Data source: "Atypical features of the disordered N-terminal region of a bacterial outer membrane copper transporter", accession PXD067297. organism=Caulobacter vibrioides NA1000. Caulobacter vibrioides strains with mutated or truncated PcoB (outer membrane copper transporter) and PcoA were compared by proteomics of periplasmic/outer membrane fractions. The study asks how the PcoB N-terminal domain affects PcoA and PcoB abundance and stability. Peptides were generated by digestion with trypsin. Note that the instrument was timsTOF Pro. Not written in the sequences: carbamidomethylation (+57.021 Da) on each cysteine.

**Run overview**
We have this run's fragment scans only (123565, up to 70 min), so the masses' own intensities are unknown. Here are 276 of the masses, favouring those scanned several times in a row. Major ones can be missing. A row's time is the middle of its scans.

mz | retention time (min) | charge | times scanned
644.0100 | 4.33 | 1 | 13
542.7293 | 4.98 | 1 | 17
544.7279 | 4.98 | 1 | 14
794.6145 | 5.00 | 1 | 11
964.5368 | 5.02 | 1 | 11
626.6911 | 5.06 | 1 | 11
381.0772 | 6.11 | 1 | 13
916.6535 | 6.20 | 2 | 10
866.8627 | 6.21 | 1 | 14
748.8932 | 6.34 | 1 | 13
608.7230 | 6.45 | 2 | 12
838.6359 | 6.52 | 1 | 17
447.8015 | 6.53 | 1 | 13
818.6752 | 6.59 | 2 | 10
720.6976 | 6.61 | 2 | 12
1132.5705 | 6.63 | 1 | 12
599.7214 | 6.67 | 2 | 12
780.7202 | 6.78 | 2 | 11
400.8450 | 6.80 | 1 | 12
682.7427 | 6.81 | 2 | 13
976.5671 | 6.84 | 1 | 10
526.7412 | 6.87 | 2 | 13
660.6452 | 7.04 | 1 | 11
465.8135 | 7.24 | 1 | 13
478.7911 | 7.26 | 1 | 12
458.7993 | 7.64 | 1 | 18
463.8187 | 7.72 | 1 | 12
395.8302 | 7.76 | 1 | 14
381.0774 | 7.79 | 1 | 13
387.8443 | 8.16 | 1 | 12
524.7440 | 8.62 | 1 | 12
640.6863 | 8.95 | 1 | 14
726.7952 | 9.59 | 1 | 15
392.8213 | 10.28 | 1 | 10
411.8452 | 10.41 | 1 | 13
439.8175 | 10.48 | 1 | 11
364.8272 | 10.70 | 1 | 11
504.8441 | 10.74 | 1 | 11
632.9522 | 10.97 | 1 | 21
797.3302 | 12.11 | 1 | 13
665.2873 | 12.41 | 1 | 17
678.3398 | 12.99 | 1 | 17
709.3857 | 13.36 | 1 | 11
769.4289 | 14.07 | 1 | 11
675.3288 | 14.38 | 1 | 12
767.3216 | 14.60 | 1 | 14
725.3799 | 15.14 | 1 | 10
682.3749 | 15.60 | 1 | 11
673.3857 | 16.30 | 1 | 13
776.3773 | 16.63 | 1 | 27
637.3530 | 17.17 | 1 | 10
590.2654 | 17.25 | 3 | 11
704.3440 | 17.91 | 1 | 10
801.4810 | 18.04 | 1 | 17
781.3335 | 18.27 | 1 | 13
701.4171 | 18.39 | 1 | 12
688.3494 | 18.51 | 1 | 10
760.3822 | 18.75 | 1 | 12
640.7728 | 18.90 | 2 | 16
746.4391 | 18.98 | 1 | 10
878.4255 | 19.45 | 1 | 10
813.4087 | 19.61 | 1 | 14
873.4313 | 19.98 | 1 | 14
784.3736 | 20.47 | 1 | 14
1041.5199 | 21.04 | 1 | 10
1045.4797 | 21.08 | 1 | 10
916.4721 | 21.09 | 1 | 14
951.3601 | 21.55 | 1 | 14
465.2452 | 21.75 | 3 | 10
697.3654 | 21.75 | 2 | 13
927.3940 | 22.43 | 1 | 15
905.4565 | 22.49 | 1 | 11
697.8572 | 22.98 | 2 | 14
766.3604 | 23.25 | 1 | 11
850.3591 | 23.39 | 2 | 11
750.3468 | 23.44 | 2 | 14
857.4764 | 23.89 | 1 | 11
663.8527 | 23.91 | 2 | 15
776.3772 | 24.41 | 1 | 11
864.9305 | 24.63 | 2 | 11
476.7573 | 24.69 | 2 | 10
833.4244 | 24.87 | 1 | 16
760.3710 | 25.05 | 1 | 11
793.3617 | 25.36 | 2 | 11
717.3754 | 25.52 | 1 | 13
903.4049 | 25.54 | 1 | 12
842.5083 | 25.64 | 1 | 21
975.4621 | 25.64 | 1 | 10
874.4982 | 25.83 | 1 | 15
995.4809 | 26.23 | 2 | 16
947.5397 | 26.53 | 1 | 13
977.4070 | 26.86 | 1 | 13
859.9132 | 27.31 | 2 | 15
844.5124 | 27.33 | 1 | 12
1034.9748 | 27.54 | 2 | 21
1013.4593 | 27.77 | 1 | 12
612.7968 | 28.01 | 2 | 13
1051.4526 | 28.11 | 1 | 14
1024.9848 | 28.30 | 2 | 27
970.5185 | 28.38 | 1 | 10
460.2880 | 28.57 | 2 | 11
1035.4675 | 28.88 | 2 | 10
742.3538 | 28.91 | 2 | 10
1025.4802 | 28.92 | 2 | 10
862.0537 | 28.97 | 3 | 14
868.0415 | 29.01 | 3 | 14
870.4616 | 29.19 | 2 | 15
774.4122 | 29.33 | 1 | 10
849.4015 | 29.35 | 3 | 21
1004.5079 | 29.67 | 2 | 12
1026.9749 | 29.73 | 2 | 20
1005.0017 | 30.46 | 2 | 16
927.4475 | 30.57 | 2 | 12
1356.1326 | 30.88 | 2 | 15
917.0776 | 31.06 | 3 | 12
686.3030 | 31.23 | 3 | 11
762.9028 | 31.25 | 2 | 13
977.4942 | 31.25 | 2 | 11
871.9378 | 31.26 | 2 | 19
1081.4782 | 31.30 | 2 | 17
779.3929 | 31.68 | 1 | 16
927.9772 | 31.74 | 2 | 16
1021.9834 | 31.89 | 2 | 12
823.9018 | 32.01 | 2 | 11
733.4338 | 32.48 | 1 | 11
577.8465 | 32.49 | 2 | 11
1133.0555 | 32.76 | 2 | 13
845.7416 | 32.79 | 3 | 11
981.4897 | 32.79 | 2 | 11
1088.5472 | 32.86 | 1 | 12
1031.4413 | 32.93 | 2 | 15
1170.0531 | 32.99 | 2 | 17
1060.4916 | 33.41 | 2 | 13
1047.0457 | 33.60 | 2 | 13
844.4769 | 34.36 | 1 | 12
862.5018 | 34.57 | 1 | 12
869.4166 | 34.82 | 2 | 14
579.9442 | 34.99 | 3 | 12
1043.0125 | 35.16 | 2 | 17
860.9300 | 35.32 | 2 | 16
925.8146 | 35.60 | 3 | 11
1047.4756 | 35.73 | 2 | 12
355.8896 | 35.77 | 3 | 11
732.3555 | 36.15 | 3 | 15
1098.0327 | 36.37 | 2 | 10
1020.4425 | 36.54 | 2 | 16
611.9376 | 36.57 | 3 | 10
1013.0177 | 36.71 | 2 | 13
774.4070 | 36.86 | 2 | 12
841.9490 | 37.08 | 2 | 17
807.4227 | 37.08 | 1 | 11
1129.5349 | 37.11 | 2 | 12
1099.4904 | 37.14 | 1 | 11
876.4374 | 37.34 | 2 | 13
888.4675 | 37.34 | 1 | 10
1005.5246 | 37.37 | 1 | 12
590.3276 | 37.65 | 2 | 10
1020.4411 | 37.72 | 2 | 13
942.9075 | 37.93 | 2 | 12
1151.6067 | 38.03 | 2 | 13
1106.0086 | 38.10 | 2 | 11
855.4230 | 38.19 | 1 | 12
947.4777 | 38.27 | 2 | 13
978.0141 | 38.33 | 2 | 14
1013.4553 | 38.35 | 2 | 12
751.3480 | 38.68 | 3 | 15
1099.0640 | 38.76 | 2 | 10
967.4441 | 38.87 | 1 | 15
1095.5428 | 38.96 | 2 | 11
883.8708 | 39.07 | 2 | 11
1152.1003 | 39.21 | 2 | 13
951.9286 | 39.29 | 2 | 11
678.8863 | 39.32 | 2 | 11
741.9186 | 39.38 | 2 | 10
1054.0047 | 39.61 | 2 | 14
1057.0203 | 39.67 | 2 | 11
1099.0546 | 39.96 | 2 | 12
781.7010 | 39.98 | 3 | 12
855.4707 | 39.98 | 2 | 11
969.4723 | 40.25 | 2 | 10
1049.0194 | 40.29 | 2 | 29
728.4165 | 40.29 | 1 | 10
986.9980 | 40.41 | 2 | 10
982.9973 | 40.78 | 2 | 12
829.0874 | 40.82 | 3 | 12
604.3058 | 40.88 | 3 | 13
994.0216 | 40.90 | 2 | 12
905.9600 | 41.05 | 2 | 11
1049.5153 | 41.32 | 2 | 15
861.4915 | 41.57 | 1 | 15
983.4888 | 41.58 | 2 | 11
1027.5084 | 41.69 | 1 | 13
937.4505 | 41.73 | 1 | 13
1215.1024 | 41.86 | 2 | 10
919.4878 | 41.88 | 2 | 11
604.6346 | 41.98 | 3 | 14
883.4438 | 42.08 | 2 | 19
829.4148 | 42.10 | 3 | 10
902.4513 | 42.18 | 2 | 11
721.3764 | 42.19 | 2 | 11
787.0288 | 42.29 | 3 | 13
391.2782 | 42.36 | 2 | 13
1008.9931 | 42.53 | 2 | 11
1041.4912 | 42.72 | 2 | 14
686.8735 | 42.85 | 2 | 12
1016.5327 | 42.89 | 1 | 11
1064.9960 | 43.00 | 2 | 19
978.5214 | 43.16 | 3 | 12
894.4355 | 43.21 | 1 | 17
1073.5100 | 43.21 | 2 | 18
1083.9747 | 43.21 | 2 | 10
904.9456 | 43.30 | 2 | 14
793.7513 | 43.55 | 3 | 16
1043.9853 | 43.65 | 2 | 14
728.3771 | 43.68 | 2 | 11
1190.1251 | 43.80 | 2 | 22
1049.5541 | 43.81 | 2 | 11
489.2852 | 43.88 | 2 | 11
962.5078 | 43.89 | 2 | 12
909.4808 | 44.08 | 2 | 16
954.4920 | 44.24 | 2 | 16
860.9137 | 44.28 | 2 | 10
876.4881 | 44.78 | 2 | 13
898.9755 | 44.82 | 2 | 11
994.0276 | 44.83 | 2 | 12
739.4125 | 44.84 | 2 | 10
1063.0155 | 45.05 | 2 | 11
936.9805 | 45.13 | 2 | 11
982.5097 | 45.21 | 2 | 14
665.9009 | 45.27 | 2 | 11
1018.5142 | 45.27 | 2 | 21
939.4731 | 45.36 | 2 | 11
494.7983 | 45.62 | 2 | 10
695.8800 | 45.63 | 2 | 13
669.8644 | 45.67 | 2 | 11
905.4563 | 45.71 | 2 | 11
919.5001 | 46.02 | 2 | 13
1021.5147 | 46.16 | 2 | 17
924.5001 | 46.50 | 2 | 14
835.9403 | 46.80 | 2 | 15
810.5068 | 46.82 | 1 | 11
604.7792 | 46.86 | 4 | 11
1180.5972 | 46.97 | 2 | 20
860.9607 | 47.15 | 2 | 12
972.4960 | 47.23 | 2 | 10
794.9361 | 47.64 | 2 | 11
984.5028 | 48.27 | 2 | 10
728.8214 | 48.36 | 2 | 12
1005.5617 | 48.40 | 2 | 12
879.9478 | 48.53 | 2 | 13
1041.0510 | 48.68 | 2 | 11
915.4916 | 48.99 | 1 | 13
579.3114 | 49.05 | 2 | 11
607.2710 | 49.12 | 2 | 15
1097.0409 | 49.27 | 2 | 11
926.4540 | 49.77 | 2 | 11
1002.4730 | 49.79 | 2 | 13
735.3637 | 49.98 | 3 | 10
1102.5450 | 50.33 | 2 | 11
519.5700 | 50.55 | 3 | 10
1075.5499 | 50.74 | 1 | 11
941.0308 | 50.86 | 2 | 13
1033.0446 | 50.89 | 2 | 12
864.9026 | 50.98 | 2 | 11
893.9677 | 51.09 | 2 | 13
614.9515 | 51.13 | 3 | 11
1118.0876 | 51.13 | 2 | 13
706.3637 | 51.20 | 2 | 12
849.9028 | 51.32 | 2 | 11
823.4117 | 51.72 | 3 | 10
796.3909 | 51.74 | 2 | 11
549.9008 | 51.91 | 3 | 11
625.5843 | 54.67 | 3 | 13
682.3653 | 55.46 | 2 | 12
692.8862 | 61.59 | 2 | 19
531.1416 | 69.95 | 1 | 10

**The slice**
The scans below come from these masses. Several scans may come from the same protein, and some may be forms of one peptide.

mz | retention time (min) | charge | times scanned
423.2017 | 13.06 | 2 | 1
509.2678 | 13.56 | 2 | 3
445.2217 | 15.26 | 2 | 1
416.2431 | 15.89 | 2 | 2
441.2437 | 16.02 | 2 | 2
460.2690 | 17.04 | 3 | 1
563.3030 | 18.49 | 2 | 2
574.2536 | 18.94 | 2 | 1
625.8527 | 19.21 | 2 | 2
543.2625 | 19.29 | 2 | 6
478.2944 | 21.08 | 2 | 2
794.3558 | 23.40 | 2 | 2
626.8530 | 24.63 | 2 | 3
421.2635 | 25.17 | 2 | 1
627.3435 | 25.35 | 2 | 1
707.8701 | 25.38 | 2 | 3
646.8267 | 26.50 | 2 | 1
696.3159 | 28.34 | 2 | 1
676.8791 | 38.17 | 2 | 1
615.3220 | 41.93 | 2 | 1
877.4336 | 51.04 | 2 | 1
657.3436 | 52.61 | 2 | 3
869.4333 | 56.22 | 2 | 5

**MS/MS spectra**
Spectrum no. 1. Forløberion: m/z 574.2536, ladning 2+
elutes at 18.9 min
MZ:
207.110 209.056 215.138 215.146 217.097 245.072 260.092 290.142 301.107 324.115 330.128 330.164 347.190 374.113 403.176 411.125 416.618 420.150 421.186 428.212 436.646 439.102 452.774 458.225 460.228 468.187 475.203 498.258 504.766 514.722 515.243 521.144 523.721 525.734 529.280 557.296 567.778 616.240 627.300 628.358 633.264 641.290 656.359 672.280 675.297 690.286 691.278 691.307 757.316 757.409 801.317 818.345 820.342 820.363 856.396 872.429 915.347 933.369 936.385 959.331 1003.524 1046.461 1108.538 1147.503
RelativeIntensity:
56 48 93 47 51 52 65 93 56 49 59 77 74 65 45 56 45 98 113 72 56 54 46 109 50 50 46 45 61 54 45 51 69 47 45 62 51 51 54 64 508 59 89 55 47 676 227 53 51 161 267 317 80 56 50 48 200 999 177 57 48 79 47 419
Peptide: TLDQGPDMDR
Probability: 0.99
Matched peaks:
- b2, 215.138
- y2, 290.142
- b3, 330.164
- y3-H2O, 403.176
- y3, 421.186
- b4, 458.225
- y9-H2O^2, 514.722
- b5, 515.243
- y5-NH3, 616.240
- y5, 633.264
- y6-H2O, 672.280
- y6, 690.286
- y7-NH3, 801.317
- y7, 818.345
- y8-H2O, 915.347
- y8, 933.369
- y9, 1046.461
- precursor, 1147.503

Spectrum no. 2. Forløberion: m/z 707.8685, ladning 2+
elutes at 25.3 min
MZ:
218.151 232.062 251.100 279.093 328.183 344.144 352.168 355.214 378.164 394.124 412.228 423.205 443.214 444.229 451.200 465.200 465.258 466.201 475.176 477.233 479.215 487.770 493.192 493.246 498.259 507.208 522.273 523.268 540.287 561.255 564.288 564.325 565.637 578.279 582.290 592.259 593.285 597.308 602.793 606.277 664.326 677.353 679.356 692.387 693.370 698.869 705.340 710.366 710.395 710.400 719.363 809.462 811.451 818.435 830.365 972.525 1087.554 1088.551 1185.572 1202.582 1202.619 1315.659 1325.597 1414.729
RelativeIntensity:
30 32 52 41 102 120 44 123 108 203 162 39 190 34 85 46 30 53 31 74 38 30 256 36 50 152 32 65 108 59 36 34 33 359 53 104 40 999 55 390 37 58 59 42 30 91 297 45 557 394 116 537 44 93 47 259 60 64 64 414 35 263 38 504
Peptide: VLDDYVIGQGHAK
Probability: 0.99
Matched peaks:
- y2, 218.151
- b3, 328.183
- internal LDD, 344.144
- y3, 355.214
- internal DYV, 378.164
- internal DDY, 394.124
- y4, 412.228
- b4, 443.214
- internal DDYV, 493.192
- internal LDDY, 507.208
- y5-NH3, 523.268
- y5, 540.287
- a5, 578.279
- y11-NH3^2, 593.285
- y6, 597.308
- b5, 606.277
- a6, 677.353
- y7-NH3, 693.370
- precursor-H2O^2, 698.869
- b6, 705.340
- y7, 710.395
- y8, 809.462
- b7, 818.435
- y9, 972.525
- y10, 1087.554
- y10 M+1, 1088.551
- y11-NH3, 1185.572
- y11, 1202.582
- y12, 1315.659
- precursor, 1414.729

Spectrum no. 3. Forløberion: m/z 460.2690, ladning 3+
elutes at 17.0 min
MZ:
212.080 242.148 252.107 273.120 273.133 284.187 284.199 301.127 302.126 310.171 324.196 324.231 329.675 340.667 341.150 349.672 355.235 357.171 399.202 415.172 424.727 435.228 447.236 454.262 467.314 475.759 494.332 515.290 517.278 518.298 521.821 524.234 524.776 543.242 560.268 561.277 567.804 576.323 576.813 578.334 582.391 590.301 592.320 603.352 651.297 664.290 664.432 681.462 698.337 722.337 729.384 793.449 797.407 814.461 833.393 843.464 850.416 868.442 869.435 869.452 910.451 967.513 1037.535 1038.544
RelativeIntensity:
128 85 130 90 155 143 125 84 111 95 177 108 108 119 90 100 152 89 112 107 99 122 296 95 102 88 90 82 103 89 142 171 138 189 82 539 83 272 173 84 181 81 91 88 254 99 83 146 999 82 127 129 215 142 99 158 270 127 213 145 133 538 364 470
Peptide: KVLAVAVHNHYK
Probability: 0.99
Matched peaks:
- internal AVA, 242.148
- internal HN, 252.107
- internal HY-CO, 273.133
- internal VLA, 284.199
- internal HY, 301.127
- y2, 310.171
- b3-NH3, 324.231
- y5^2, 349.672
- internal LAVA, 355.235
- y6^2, 399.202
- internal NHY, 415.172
- y3, 447.236
- precursor-H2O^3, 454.262
- b5-NH3, 494.332
- y4, 561.277
- y10-NH3^2, 567.804
- y10^2, 576.323
- b6, 582.391
- b7-NH3, 664.432
- b7, 681.462
- y5, 698.337
- y6, 797.407
- y7, 868.442
- y8, 967.513
- y9, 1038.544

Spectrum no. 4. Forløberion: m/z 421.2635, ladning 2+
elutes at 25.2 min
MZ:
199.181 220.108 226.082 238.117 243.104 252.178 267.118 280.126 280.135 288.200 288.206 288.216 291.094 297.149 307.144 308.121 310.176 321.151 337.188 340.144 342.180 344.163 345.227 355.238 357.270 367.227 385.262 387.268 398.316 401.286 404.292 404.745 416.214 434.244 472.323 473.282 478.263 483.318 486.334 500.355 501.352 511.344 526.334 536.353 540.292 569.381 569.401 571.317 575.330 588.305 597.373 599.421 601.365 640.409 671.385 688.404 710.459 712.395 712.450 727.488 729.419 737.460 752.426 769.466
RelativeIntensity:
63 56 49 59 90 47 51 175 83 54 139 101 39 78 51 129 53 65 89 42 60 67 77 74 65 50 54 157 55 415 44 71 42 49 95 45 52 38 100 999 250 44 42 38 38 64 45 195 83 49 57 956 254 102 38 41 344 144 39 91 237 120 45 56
Peptide: NQVVIIR
Probability: 0.99
Matched peaks:
- b2-NH3, 226.082
- b2, 243.104
- y2, 288.206
- b3, 342.180
- y3, 401.286
- y4, 500.355
- y5, 599.421
- y6-NH3, 710.459
- y6, 727.488

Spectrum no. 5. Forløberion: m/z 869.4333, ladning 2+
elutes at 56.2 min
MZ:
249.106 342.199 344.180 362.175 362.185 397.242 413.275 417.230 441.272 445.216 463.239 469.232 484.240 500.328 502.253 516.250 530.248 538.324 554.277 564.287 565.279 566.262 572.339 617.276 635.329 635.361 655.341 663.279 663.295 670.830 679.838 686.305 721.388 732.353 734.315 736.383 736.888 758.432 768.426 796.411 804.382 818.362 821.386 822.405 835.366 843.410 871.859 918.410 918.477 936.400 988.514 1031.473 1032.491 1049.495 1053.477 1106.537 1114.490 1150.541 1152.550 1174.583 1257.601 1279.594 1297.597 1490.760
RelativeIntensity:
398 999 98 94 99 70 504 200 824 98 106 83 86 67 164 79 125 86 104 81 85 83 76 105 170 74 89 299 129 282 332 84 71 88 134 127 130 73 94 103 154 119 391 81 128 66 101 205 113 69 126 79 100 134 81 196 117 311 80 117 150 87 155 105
Peptide: IIDVPFTMADATTLTE
Probability: 0.99
Matched peaks:
- y2, 249.106
- b3, 342.199
- y3-H2O, 344.180
- y3, 362.185
- a4, 413.275
- b4, 441.272
- y4, 463.239
- b5, 538.324
- y5, 564.287
- y6, 635.329
- internal PFTMAD, 663.279
- y7-H2O, 732.353
- b7-H2O, 768.426
- y8, 821.386
- b9, 988.514
- y10, 1053.477
- b11, 1174.583
- b12-H2O, 1257.601
- y12-H2O, 1279.594
- y12, 1297.597

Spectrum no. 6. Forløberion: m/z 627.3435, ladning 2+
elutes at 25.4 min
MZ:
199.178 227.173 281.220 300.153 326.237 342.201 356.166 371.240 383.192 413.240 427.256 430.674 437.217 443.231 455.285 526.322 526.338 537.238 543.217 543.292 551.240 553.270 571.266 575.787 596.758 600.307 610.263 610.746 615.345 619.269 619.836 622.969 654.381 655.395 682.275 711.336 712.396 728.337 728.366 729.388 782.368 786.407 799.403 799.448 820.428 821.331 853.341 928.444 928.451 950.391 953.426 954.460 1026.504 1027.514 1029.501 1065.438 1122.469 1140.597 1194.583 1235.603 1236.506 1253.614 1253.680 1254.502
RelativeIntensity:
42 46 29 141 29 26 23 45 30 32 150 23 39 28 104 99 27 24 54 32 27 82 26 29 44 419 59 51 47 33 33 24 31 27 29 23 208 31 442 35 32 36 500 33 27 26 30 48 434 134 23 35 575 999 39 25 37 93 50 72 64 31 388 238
Peptide: LIVQ[+0.9840]AQGDGPVR
Probability: 0.99
Matched peaks:
- a2, 199.178
- b2, 227.173
- internal VQ[+0.9840]A, 300.153
- internal IVQ[+0.9840], 342.201
- y3, 371.240
- internal IVQ[+0.9840]A, 413.240
- b4, 455.285
- b5, 526.322
- y5, 543.292
- y6, 600.307
- b6, 654.381
- y7-NH3, 711.336
- y7, 728.366
- y8, 799.403
- y9, 928.451
- y10, 1027.514
- y11, 1140.597
- precursor, 1253.680

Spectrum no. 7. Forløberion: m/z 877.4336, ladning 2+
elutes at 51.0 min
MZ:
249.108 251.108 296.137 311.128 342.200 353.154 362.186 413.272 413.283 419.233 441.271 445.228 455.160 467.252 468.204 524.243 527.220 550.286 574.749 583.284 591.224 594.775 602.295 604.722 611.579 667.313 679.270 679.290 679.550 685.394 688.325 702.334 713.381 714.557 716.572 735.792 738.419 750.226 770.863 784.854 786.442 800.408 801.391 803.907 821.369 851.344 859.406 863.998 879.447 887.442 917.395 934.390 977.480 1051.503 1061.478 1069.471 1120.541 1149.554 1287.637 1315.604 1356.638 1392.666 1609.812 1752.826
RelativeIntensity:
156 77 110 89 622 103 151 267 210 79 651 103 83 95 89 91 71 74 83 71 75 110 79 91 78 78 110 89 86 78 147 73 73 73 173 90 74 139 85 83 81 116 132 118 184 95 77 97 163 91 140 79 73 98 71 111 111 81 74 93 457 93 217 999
Against scan 5, this peptide measures about 16.00 Da heavier. Shared peaks include scan 5's b3, b4, y2 and y3. Moved by the same mass: that scan's y10 to 1069.471.
Peptide: IIDVPFTM[+15.9949]ADATTLTE
Probability: 0.80
Matched peaks:
- y2, 249.108
- b3, 342.200
- y3, 362.186
- b4, 441.271
- y4-H2O, 445.228
- b6, 685.394
- b7, 786.442
- y10, 1069.471
- b13, 1392.666

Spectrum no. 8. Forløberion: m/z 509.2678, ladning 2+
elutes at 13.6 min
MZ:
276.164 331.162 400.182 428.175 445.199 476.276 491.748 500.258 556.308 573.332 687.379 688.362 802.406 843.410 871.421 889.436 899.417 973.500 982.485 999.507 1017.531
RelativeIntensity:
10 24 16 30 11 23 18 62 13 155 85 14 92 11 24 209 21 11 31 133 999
Peptide: KSDNPSITR
Probability: 0.99
Matched peaks:
- y2, 276.164
- b3, 331.162
- b4-NH3, 428.175
- b4, 445.199
- y4, 476.276
- precursor-H2O^2, 500.258
- y5-NH3, 556.308
- y5, 573.332
- y6, 687.379
- y7, 802.406
- b8, 843.410
- y8-H2O, 871.421
- y8, 889.436
- precursor, 1017.531

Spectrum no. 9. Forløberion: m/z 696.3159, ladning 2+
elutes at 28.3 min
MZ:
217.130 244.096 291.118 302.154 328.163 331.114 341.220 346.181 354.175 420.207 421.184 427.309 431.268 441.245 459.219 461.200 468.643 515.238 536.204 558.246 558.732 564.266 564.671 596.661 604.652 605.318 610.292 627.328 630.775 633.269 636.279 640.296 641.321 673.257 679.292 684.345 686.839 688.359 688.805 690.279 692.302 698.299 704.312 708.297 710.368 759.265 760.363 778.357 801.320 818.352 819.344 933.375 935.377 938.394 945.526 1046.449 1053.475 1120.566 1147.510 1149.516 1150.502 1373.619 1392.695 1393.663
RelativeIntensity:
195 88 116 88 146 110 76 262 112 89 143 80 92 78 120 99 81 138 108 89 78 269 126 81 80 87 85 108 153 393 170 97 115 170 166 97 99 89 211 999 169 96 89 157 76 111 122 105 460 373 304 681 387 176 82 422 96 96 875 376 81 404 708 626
Relative to scan 1, this peptide measures about 244.12 Da heavier. The peaks in common include scan 1's y3, y5, y6, y7, y8 and y9.
Peptide: IMTLDQGPDMDR
Probability: 0.99
Matched peaks:
- b3-H2O, 328.163
- b3, 346.181
- y3, 421.184
- b4-H2O, 441.245
- y4, 536.204
- y11-H2O^2, 630.775
- y5, 633.269
- y6-NH3, 673.257
- b6-H2O, 684.345
- y6, 690.279
- y7-NH3, 801.320
- y7, 818.352
- y8, 933.375
- y9, 1046.449
- y10, 1147.510

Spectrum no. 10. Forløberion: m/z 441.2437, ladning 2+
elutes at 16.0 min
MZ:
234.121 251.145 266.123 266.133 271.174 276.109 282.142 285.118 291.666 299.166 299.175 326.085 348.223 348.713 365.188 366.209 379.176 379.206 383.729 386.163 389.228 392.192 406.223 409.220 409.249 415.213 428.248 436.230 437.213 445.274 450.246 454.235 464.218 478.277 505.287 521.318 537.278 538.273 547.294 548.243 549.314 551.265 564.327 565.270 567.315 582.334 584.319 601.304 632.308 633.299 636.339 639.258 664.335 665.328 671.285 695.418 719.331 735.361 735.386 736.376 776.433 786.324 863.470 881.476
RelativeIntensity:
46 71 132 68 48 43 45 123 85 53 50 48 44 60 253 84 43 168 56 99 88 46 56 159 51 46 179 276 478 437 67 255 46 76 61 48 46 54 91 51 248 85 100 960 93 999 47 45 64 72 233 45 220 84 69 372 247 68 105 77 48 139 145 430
Peptide: DALHQVAK
Probability: 0.99
Matched peaks:
- internal HQ, 266.123
- b3-H2O, 282.142
- y5^2, 291.666
- internal LHQ, 379.206
- y7^2, 383.729
- a4, 409.220
- y4-NH3, 428.248
- internal HQVA, 436.230
- b4, 437.213
- y4, 445.274
- internal ALHQ, 450.246
- internal LHQV, 478.277
- a5, 537.278
- b5-NH3, 548.243
- b5, 565.270
- y5, 582.334
- a6, 636.339
- b6, 664.335
- y6, 695.418
- b7, 735.386
- precursor, 881.476

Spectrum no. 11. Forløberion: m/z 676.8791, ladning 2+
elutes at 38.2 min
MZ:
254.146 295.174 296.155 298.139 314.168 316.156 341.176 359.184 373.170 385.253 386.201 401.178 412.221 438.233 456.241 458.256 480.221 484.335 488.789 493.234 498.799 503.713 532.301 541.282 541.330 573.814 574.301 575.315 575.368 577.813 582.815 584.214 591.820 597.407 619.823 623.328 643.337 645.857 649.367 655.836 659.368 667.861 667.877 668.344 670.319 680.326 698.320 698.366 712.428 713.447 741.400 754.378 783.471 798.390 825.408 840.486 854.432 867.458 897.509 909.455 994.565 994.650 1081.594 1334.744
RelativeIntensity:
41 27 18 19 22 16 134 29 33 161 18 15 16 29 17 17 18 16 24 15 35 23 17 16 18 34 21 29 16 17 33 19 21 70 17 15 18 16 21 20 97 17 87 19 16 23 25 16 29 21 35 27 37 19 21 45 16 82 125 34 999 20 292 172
Peptide: GLTSPGGADLVPLR
Probability: 0.99
Matched peaks:
- b3-H2O, 254.146
- b4-H2O, 341.176
- b4, 359.184
- y3, 385.253
- b5-H2O, 438.233
- b5, 456.241
- y11-H2O^2, 532.301
- y12-H2O^2, 582.815
- y12^2, 591.820
- y5, 597.407
- precursor-H2O^2, 667.877
- y6, 712.428
- y7, 783.471
- y8, 840.486
- y9, 897.509
- y10, 994.565
- y11, 1081.594

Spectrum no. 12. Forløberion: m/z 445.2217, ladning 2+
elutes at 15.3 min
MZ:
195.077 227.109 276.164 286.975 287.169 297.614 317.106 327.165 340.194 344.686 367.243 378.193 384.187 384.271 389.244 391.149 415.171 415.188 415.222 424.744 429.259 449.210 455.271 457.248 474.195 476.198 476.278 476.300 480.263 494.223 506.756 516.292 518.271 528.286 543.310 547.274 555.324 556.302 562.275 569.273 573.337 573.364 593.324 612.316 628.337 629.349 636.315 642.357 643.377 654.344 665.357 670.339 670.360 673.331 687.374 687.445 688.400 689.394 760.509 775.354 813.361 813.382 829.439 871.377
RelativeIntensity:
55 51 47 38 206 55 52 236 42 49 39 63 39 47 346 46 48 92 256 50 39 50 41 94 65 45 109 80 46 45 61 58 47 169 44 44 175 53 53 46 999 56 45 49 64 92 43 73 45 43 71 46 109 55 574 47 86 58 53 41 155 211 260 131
Against scan 8, this peptide measures about 128.09 Da lighter. The peaks in common include scan 8's y2, y4 and y6. Moved by the same mass: that scan's b4 to 317.106 (b3 here).
Peptide: SDNPSITR
Probability: 0.99
Matched peaks:
- y2, 276.164
- y5^2, 287.169
- b3, 317.106
- y3, 389.244
- y4, 476.278
- y5-H2O, 555.324
- y5-NH3, 556.302
- y6-NH3, 670.339
- y6, 687.374

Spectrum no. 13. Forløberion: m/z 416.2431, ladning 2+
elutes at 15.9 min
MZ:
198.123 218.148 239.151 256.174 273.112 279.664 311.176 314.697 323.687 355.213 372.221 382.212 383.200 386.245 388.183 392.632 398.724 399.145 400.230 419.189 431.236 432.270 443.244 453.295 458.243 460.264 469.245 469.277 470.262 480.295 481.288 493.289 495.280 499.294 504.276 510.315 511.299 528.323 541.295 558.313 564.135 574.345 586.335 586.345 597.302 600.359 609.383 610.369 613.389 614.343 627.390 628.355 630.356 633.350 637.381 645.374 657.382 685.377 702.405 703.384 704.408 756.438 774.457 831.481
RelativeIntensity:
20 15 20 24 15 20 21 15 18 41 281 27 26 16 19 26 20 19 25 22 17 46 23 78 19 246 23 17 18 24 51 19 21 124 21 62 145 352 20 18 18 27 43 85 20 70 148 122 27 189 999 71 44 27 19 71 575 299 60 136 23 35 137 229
Peptide: GFVRPGAK
Probability: 0.99
Matched peaks:
- y2, 218.148
- internal VR, 256.174
- y4, 372.221
- a4, 432.270
- b4-NH3, 443.244
- b4, 460.264
- y5-NH3, 511.299
- y5, 528.323
- a6, 586.345
- y6-NH3, 610.369
- b6, 614.343
- y6, 627.390
- a7, 657.382
- b7, 685.377
- y7, 774.457
- precursor, 831.481

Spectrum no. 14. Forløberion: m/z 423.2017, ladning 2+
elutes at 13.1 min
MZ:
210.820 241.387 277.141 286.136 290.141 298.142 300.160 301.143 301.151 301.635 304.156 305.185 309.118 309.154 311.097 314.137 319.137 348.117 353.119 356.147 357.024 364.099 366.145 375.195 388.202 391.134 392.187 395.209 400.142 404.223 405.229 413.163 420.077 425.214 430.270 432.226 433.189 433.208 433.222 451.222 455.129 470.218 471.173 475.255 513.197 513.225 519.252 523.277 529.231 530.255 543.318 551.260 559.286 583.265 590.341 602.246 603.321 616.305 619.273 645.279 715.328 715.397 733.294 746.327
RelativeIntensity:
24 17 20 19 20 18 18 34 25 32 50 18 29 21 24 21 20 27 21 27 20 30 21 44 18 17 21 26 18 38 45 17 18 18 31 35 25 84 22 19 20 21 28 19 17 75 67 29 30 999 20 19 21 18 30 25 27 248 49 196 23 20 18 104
Peptide: VTDPEER
Probability: 0.99
Matched peaks:
- b3-H2O, 298.142
- y2, 304.156
- y5-H2O^2, 314.137
- y3, 433.208
- internal DPEE, 471.173
- y4-NH3, 513.225
- y4, 530.255
- y5, 645.279
- y6, 746.327

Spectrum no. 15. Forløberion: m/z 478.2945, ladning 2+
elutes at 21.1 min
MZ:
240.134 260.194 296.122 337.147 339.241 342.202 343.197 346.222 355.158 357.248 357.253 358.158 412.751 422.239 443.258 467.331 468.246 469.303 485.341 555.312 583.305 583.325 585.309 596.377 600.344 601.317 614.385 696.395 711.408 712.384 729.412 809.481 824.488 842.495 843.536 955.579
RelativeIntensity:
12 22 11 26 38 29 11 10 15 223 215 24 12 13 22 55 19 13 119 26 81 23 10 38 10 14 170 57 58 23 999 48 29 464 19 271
Peptide: LLDEKPLK
Probability: 0.99
Matched peaks:
- y2, 260.194
- y3-H2O, 339.241
- b3, 342.202
- y3, 357.248
- internal LDE, 358.158
- y7-H2O^2, 412.751
- y4-H2O, 467.331
- y4, 485.341
- y5-H2O, 596.377
- y5, 614.385
- b6, 696.395
- y6-H2O, 711.408
- y6-NH3, 712.384
- y6, 729.412
- b7, 809.481
- y7-H2O, 824.488
- y7, 842.495
- precursor, 955.579

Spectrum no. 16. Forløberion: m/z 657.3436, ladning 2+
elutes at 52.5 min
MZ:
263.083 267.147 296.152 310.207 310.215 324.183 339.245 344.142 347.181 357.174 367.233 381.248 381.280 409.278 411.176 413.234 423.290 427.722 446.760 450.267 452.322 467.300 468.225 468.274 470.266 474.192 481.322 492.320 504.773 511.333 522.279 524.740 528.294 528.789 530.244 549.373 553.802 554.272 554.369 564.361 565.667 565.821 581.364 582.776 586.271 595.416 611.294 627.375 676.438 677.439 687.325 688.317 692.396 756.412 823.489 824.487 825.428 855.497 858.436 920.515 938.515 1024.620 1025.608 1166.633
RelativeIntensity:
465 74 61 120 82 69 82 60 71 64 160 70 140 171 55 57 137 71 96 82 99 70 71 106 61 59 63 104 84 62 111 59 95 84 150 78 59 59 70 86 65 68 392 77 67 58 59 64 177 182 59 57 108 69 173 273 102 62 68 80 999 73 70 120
Peptide: LPVVATLEDLDE
Probability: 0.99
Matched peaks:
- y2, 263.083
- b3, 310.215
- internal DLD, 344.142
- internal PVVA, 367.233
- b4, 409.278
- b6, 581.364
- b7-H2O, 676.438
- b8, 823.489
- b9-H2O, 920.515
- b9, 938.515
- b11, 1166.633

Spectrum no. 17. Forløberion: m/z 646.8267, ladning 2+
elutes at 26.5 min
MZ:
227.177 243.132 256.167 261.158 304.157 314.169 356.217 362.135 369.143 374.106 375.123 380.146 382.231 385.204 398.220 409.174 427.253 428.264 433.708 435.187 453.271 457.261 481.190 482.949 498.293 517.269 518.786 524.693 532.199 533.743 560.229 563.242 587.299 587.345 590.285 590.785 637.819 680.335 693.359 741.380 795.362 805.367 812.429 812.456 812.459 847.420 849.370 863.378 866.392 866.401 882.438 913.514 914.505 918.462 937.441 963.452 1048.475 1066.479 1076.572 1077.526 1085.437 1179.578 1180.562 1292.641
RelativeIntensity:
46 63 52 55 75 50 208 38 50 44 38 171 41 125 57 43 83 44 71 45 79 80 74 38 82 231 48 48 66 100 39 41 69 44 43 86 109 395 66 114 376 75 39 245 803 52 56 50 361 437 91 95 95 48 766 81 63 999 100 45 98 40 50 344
Peptide: LLQ[+0.9840]AADYNVER
Probability: 0.99
Matched peaks:
- b2, 227.177
- internal LQ[+0.9840], 243.132
- y2, 304.157
- internal LQ[+0.9840]A, 314.169
- b3, 356.217
- internal LQ[+0.9840]AA, 385.204
- b4, 427.253
- y7^2, 433.708
- b5, 498.293
- y4, 517.269
- y9^2, 533.743
- y10^2, 590.285
- precursor-H2O^2, 637.819
- y5, 680.335
- y6, 795.362
- y7-NH3, 849.370
- y7, 866.401
- y8, 937.441
- y9-H2O, 1048.475
- y9, 1066.479
- y10, 1179.578
- precursor, 1292.641

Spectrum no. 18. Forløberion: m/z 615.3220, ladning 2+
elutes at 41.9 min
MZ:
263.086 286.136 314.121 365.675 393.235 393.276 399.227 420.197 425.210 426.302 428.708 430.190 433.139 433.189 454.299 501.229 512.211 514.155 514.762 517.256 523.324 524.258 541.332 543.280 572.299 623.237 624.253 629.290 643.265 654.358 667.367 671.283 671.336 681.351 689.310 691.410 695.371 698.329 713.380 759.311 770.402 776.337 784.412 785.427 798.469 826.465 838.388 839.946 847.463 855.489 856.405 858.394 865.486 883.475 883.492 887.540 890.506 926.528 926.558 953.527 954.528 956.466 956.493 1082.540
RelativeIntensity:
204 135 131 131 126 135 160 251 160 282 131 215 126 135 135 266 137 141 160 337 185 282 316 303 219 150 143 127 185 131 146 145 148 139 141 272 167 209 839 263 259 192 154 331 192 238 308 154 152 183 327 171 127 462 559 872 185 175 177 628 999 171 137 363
Peptide: LGLGLSGDLGAQE
Probability: 0.99
Matched peaks:
- internal GDL, 286.136
- b5, 454.299
- y5, 517.256
- b6-H2O, 523.324
- b6, 541.332
- y7, 689.310
- b8-H2O, 695.371
- b8, 713.380
- y8-NH3, 759.311
- y8, 776.337
- a9, 798.469
- b9, 826.465
- a10, 855.489
- b10-H2O, 865.486
- b10, 883.492
- a11, 926.528
- b11, 954.528

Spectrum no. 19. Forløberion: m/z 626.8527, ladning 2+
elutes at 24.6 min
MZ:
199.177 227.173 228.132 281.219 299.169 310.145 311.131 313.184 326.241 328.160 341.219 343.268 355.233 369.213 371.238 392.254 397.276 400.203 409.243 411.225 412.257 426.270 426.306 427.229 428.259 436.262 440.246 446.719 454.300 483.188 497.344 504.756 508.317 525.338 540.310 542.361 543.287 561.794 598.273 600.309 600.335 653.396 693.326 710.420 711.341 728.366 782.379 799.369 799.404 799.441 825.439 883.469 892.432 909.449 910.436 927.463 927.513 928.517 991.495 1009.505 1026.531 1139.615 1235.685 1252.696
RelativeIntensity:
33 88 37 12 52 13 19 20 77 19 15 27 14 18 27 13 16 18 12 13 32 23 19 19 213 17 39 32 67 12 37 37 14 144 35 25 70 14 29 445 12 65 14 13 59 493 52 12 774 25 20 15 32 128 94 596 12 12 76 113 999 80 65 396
Against scan 6, the neutral mass is about 0.98 Da lighter. Shared peaks include that scan's b2, y3, y5, y6, y7 and y8. Moved by the same mass: scan 6's b4 to 454.300, b5 to 525.338, b6 to 653.396, y9 to 927.463, y10 to 1026.531.
Peptide: LIVQAQGDGPVR
Probability: 0.99
Matched peaks:
- a2, 199.177
- b2, 227.173
- internal VQ, 228.132
- internal VQA, 299.169
- b3, 326.241
- internal QAQ, 328.160
- internal IVQ, 341.219
- y3, 371.238
- y8^2, 400.203
- internal IVQA, 412.257
- a4, 426.306
- internal VQAQ, 427.229
- y4, 428.259
- b4, 454.300
- a5, 497.344
- y10-H2O^2, 504.756
- b5-NH3, 508.317
- b5, 525.338
- y5, 543.287
- y11-NH3^2, 561.794
- y6, 600.309
- b6, 653.396
- b7, 710.420
- y7-NH3, 711.341
- y7, 728.366
- y8-NH3, 782.379
- y8, 799.404
- b8, 825.439
- y9-H2O, 909.449
- y9-NH3, 910.436
- y9, 927.463
- y10-NH3, 1009.505
- y10, 1026.531
- y11, 1139.615
- precursor, 1252.696

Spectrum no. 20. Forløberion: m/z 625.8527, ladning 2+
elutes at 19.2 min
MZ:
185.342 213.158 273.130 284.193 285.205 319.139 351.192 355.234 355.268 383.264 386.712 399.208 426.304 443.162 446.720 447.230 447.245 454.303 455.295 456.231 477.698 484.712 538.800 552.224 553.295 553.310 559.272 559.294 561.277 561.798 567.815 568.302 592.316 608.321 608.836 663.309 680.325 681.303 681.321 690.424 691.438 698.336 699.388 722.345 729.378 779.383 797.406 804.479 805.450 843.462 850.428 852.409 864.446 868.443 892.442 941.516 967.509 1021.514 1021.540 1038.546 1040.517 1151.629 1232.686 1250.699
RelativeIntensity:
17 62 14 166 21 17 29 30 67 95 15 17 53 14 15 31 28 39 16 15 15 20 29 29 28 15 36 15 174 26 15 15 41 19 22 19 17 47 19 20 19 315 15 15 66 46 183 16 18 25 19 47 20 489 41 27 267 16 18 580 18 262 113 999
Against scan 3, this peptide measures about 128.09 Da lighter. The peaks in common include that scan's y3, y4, y5, y6, y6^2, y7, y8 and y9. Moved by the same mass: scan 3's b6 to 454.303 (b5 here).
Peptide: VLAVAVHNHYK
Probability: 0.99
Matched peaks:
- b2, 213.158
- b3, 284.193
- internal LAVA, 355.234
- a4, 355.268
- b4, 383.264
- y6^2, 399.208
- a5, 426.304
- y3, 447.230
- b5, 454.303
- y4, 561.277
- y10-NH3^2, 567.815
- y5-NH3, 681.303
- b7, 690.424
- y5, 698.336
- y6, 797.406
- b8, 804.479
- y7, 868.443
- b9, 941.516
- y8, 967.509
- y9-NH3, 1021.514
- y9, 1038.546
- y10, 1151.629
- precursor, 1250.699

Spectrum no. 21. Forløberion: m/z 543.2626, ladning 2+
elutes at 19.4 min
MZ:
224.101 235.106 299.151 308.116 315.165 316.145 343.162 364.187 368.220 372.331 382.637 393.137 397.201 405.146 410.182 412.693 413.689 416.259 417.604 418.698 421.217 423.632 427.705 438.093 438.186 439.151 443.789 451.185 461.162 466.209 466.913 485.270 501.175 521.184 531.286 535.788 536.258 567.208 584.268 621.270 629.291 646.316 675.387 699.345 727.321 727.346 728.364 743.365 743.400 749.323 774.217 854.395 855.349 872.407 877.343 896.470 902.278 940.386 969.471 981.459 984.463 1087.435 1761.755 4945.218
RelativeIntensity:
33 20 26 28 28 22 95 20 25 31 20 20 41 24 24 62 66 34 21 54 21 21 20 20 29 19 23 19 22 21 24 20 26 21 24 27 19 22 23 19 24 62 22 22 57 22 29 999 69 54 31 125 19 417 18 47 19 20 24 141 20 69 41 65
Peptide: NVEPDDLQR
Probability: 0.99
Matched peaks:
- a3, 315.165
- b3, 343.162
- y3, 416.259
- y7-H2O^2, 427.705
- y4, 531.286
- y5-NH3, 629.291
- y5, 646.316
- y6, 743.365
- y7-H2O, 854.395
- y7, 872.407

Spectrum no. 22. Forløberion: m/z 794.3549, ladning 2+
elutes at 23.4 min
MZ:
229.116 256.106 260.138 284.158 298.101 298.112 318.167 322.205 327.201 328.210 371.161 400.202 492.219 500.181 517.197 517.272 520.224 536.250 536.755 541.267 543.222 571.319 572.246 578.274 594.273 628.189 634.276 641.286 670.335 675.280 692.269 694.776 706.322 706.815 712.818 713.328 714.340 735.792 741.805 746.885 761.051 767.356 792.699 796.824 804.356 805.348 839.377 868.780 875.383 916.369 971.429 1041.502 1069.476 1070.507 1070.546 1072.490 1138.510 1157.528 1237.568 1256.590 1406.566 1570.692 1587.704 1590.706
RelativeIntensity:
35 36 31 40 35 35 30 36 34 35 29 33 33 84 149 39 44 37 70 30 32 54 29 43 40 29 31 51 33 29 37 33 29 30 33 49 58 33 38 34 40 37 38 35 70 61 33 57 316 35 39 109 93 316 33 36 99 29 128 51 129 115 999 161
Peptide: WTGGDPVAGDDAAEAR
Probability: 0.90
Matched peaks:
- a2, 260.138
- b5, 517.197
- y5, 517.272
- y11^2, 536.250
- b7, 713.328
- y8, 804.356
- y9, 875.383
- precursor, 1587.704

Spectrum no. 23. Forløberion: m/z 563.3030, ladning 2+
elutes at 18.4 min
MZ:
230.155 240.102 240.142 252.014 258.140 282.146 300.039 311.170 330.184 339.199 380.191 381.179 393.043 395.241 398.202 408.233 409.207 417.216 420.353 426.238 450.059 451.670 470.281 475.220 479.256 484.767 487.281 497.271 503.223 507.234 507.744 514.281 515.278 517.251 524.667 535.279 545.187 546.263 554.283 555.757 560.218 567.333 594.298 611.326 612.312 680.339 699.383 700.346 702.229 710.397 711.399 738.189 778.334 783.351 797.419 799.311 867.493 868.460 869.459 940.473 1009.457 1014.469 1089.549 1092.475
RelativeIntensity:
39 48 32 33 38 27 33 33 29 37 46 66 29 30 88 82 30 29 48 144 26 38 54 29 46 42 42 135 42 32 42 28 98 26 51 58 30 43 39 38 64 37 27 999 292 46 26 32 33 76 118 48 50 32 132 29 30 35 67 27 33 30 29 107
Peptide: GTVASVPPQGGR
Probability: 0.99
Matched peaks:
- b3, 258.140
- b4-H2O, 311.170
- internal PPQG, 380.191
- b5-H2O, 398.202
- y4, 417.216
- a6, 487.281
- b6-H2O, 497.271
- y5, 514.281
- b6, 515.278
- y6-NH3, 594.298
- y6, 611.326
- y7, 710.397
- y8, 797.419
- y9, 868.460

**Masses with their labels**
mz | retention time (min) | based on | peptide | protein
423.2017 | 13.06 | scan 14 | VTDPEER | clpX
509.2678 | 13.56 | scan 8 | KSDNPSITR | clpX
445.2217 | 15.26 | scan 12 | SDNPSITR | clpX
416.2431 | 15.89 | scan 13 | GFVRPGAK | hslO
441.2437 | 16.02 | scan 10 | DALHQVAK | clpX
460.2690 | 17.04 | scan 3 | KVLAVAVHNHYK | clpX
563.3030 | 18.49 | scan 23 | GTVASVPPQGGR | clpX
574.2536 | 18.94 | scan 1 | TLDQGPDMDR | hslO
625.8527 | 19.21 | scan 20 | VLAVAVHNHYK | clpX
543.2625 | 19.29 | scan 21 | NVEPDDLQR | clpX
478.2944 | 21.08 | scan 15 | LLDEKPLK | hslO
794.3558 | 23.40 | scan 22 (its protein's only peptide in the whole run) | WTGGDPVAGDDAAEAR | ADP-ribose pyrophosphatase, nudix family (A0A0H3CCE5) (rests on one peptide)
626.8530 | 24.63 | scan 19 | LIVQAQGDGPVR | hslO
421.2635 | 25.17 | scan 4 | NQVVIIR | hfsD
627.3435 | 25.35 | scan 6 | LIVQ[+0.9840]AQGDGPVR | hslO
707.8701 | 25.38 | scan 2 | VLDDYVIGQGHAK | clpX
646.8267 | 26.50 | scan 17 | LLQ[+0.9840]AADYNVER | clpX
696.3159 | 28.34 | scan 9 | IMTLDQGPDMDR | hslO
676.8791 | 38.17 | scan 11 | GLTSPGGADLVPLR | hfsD
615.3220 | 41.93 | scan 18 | LGLGLSGDLGAQE | Cupin superfamily protein (A0A0H3C403)
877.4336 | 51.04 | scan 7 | IIDVPFTM[+15.9949]ADATTLTE (uncertain) | clpX, if the peptide is right
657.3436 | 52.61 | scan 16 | LPVVATLEDLDE | clpX
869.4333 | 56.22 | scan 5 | IIDVPFTMADATTLTE | clpX

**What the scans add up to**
- Scans 1, 6, 9, 13, 15 and 19: 5 peptides of 33 kDa chaperonin (hslO, B8GYL6). These scans cover residues 73-84, 113-120, 129-140 and 245-252 of its 302 residues.
- Scans 2, 3, 5, 8, 10, 12, 14, 16, 17, 20, 21 and 23: 12 peptides of ATP-dependent Clp protease ATP-binding subunit ClpX (clpX, B8GX14). These scans cover residues 72-96, 134-149, 164-174, 191-199, 216-227, 272-278, 286-294, 305-316 and 350-357 of its 420 residues. Scan 7 may belong here too.
- Scans 4 and 11: 2 peptides of Polysaccharide secretin protein hfsD (hfsD, A0A0H3C9A5). These scans cover residues 170-176 and 193-206 of its 246 residues.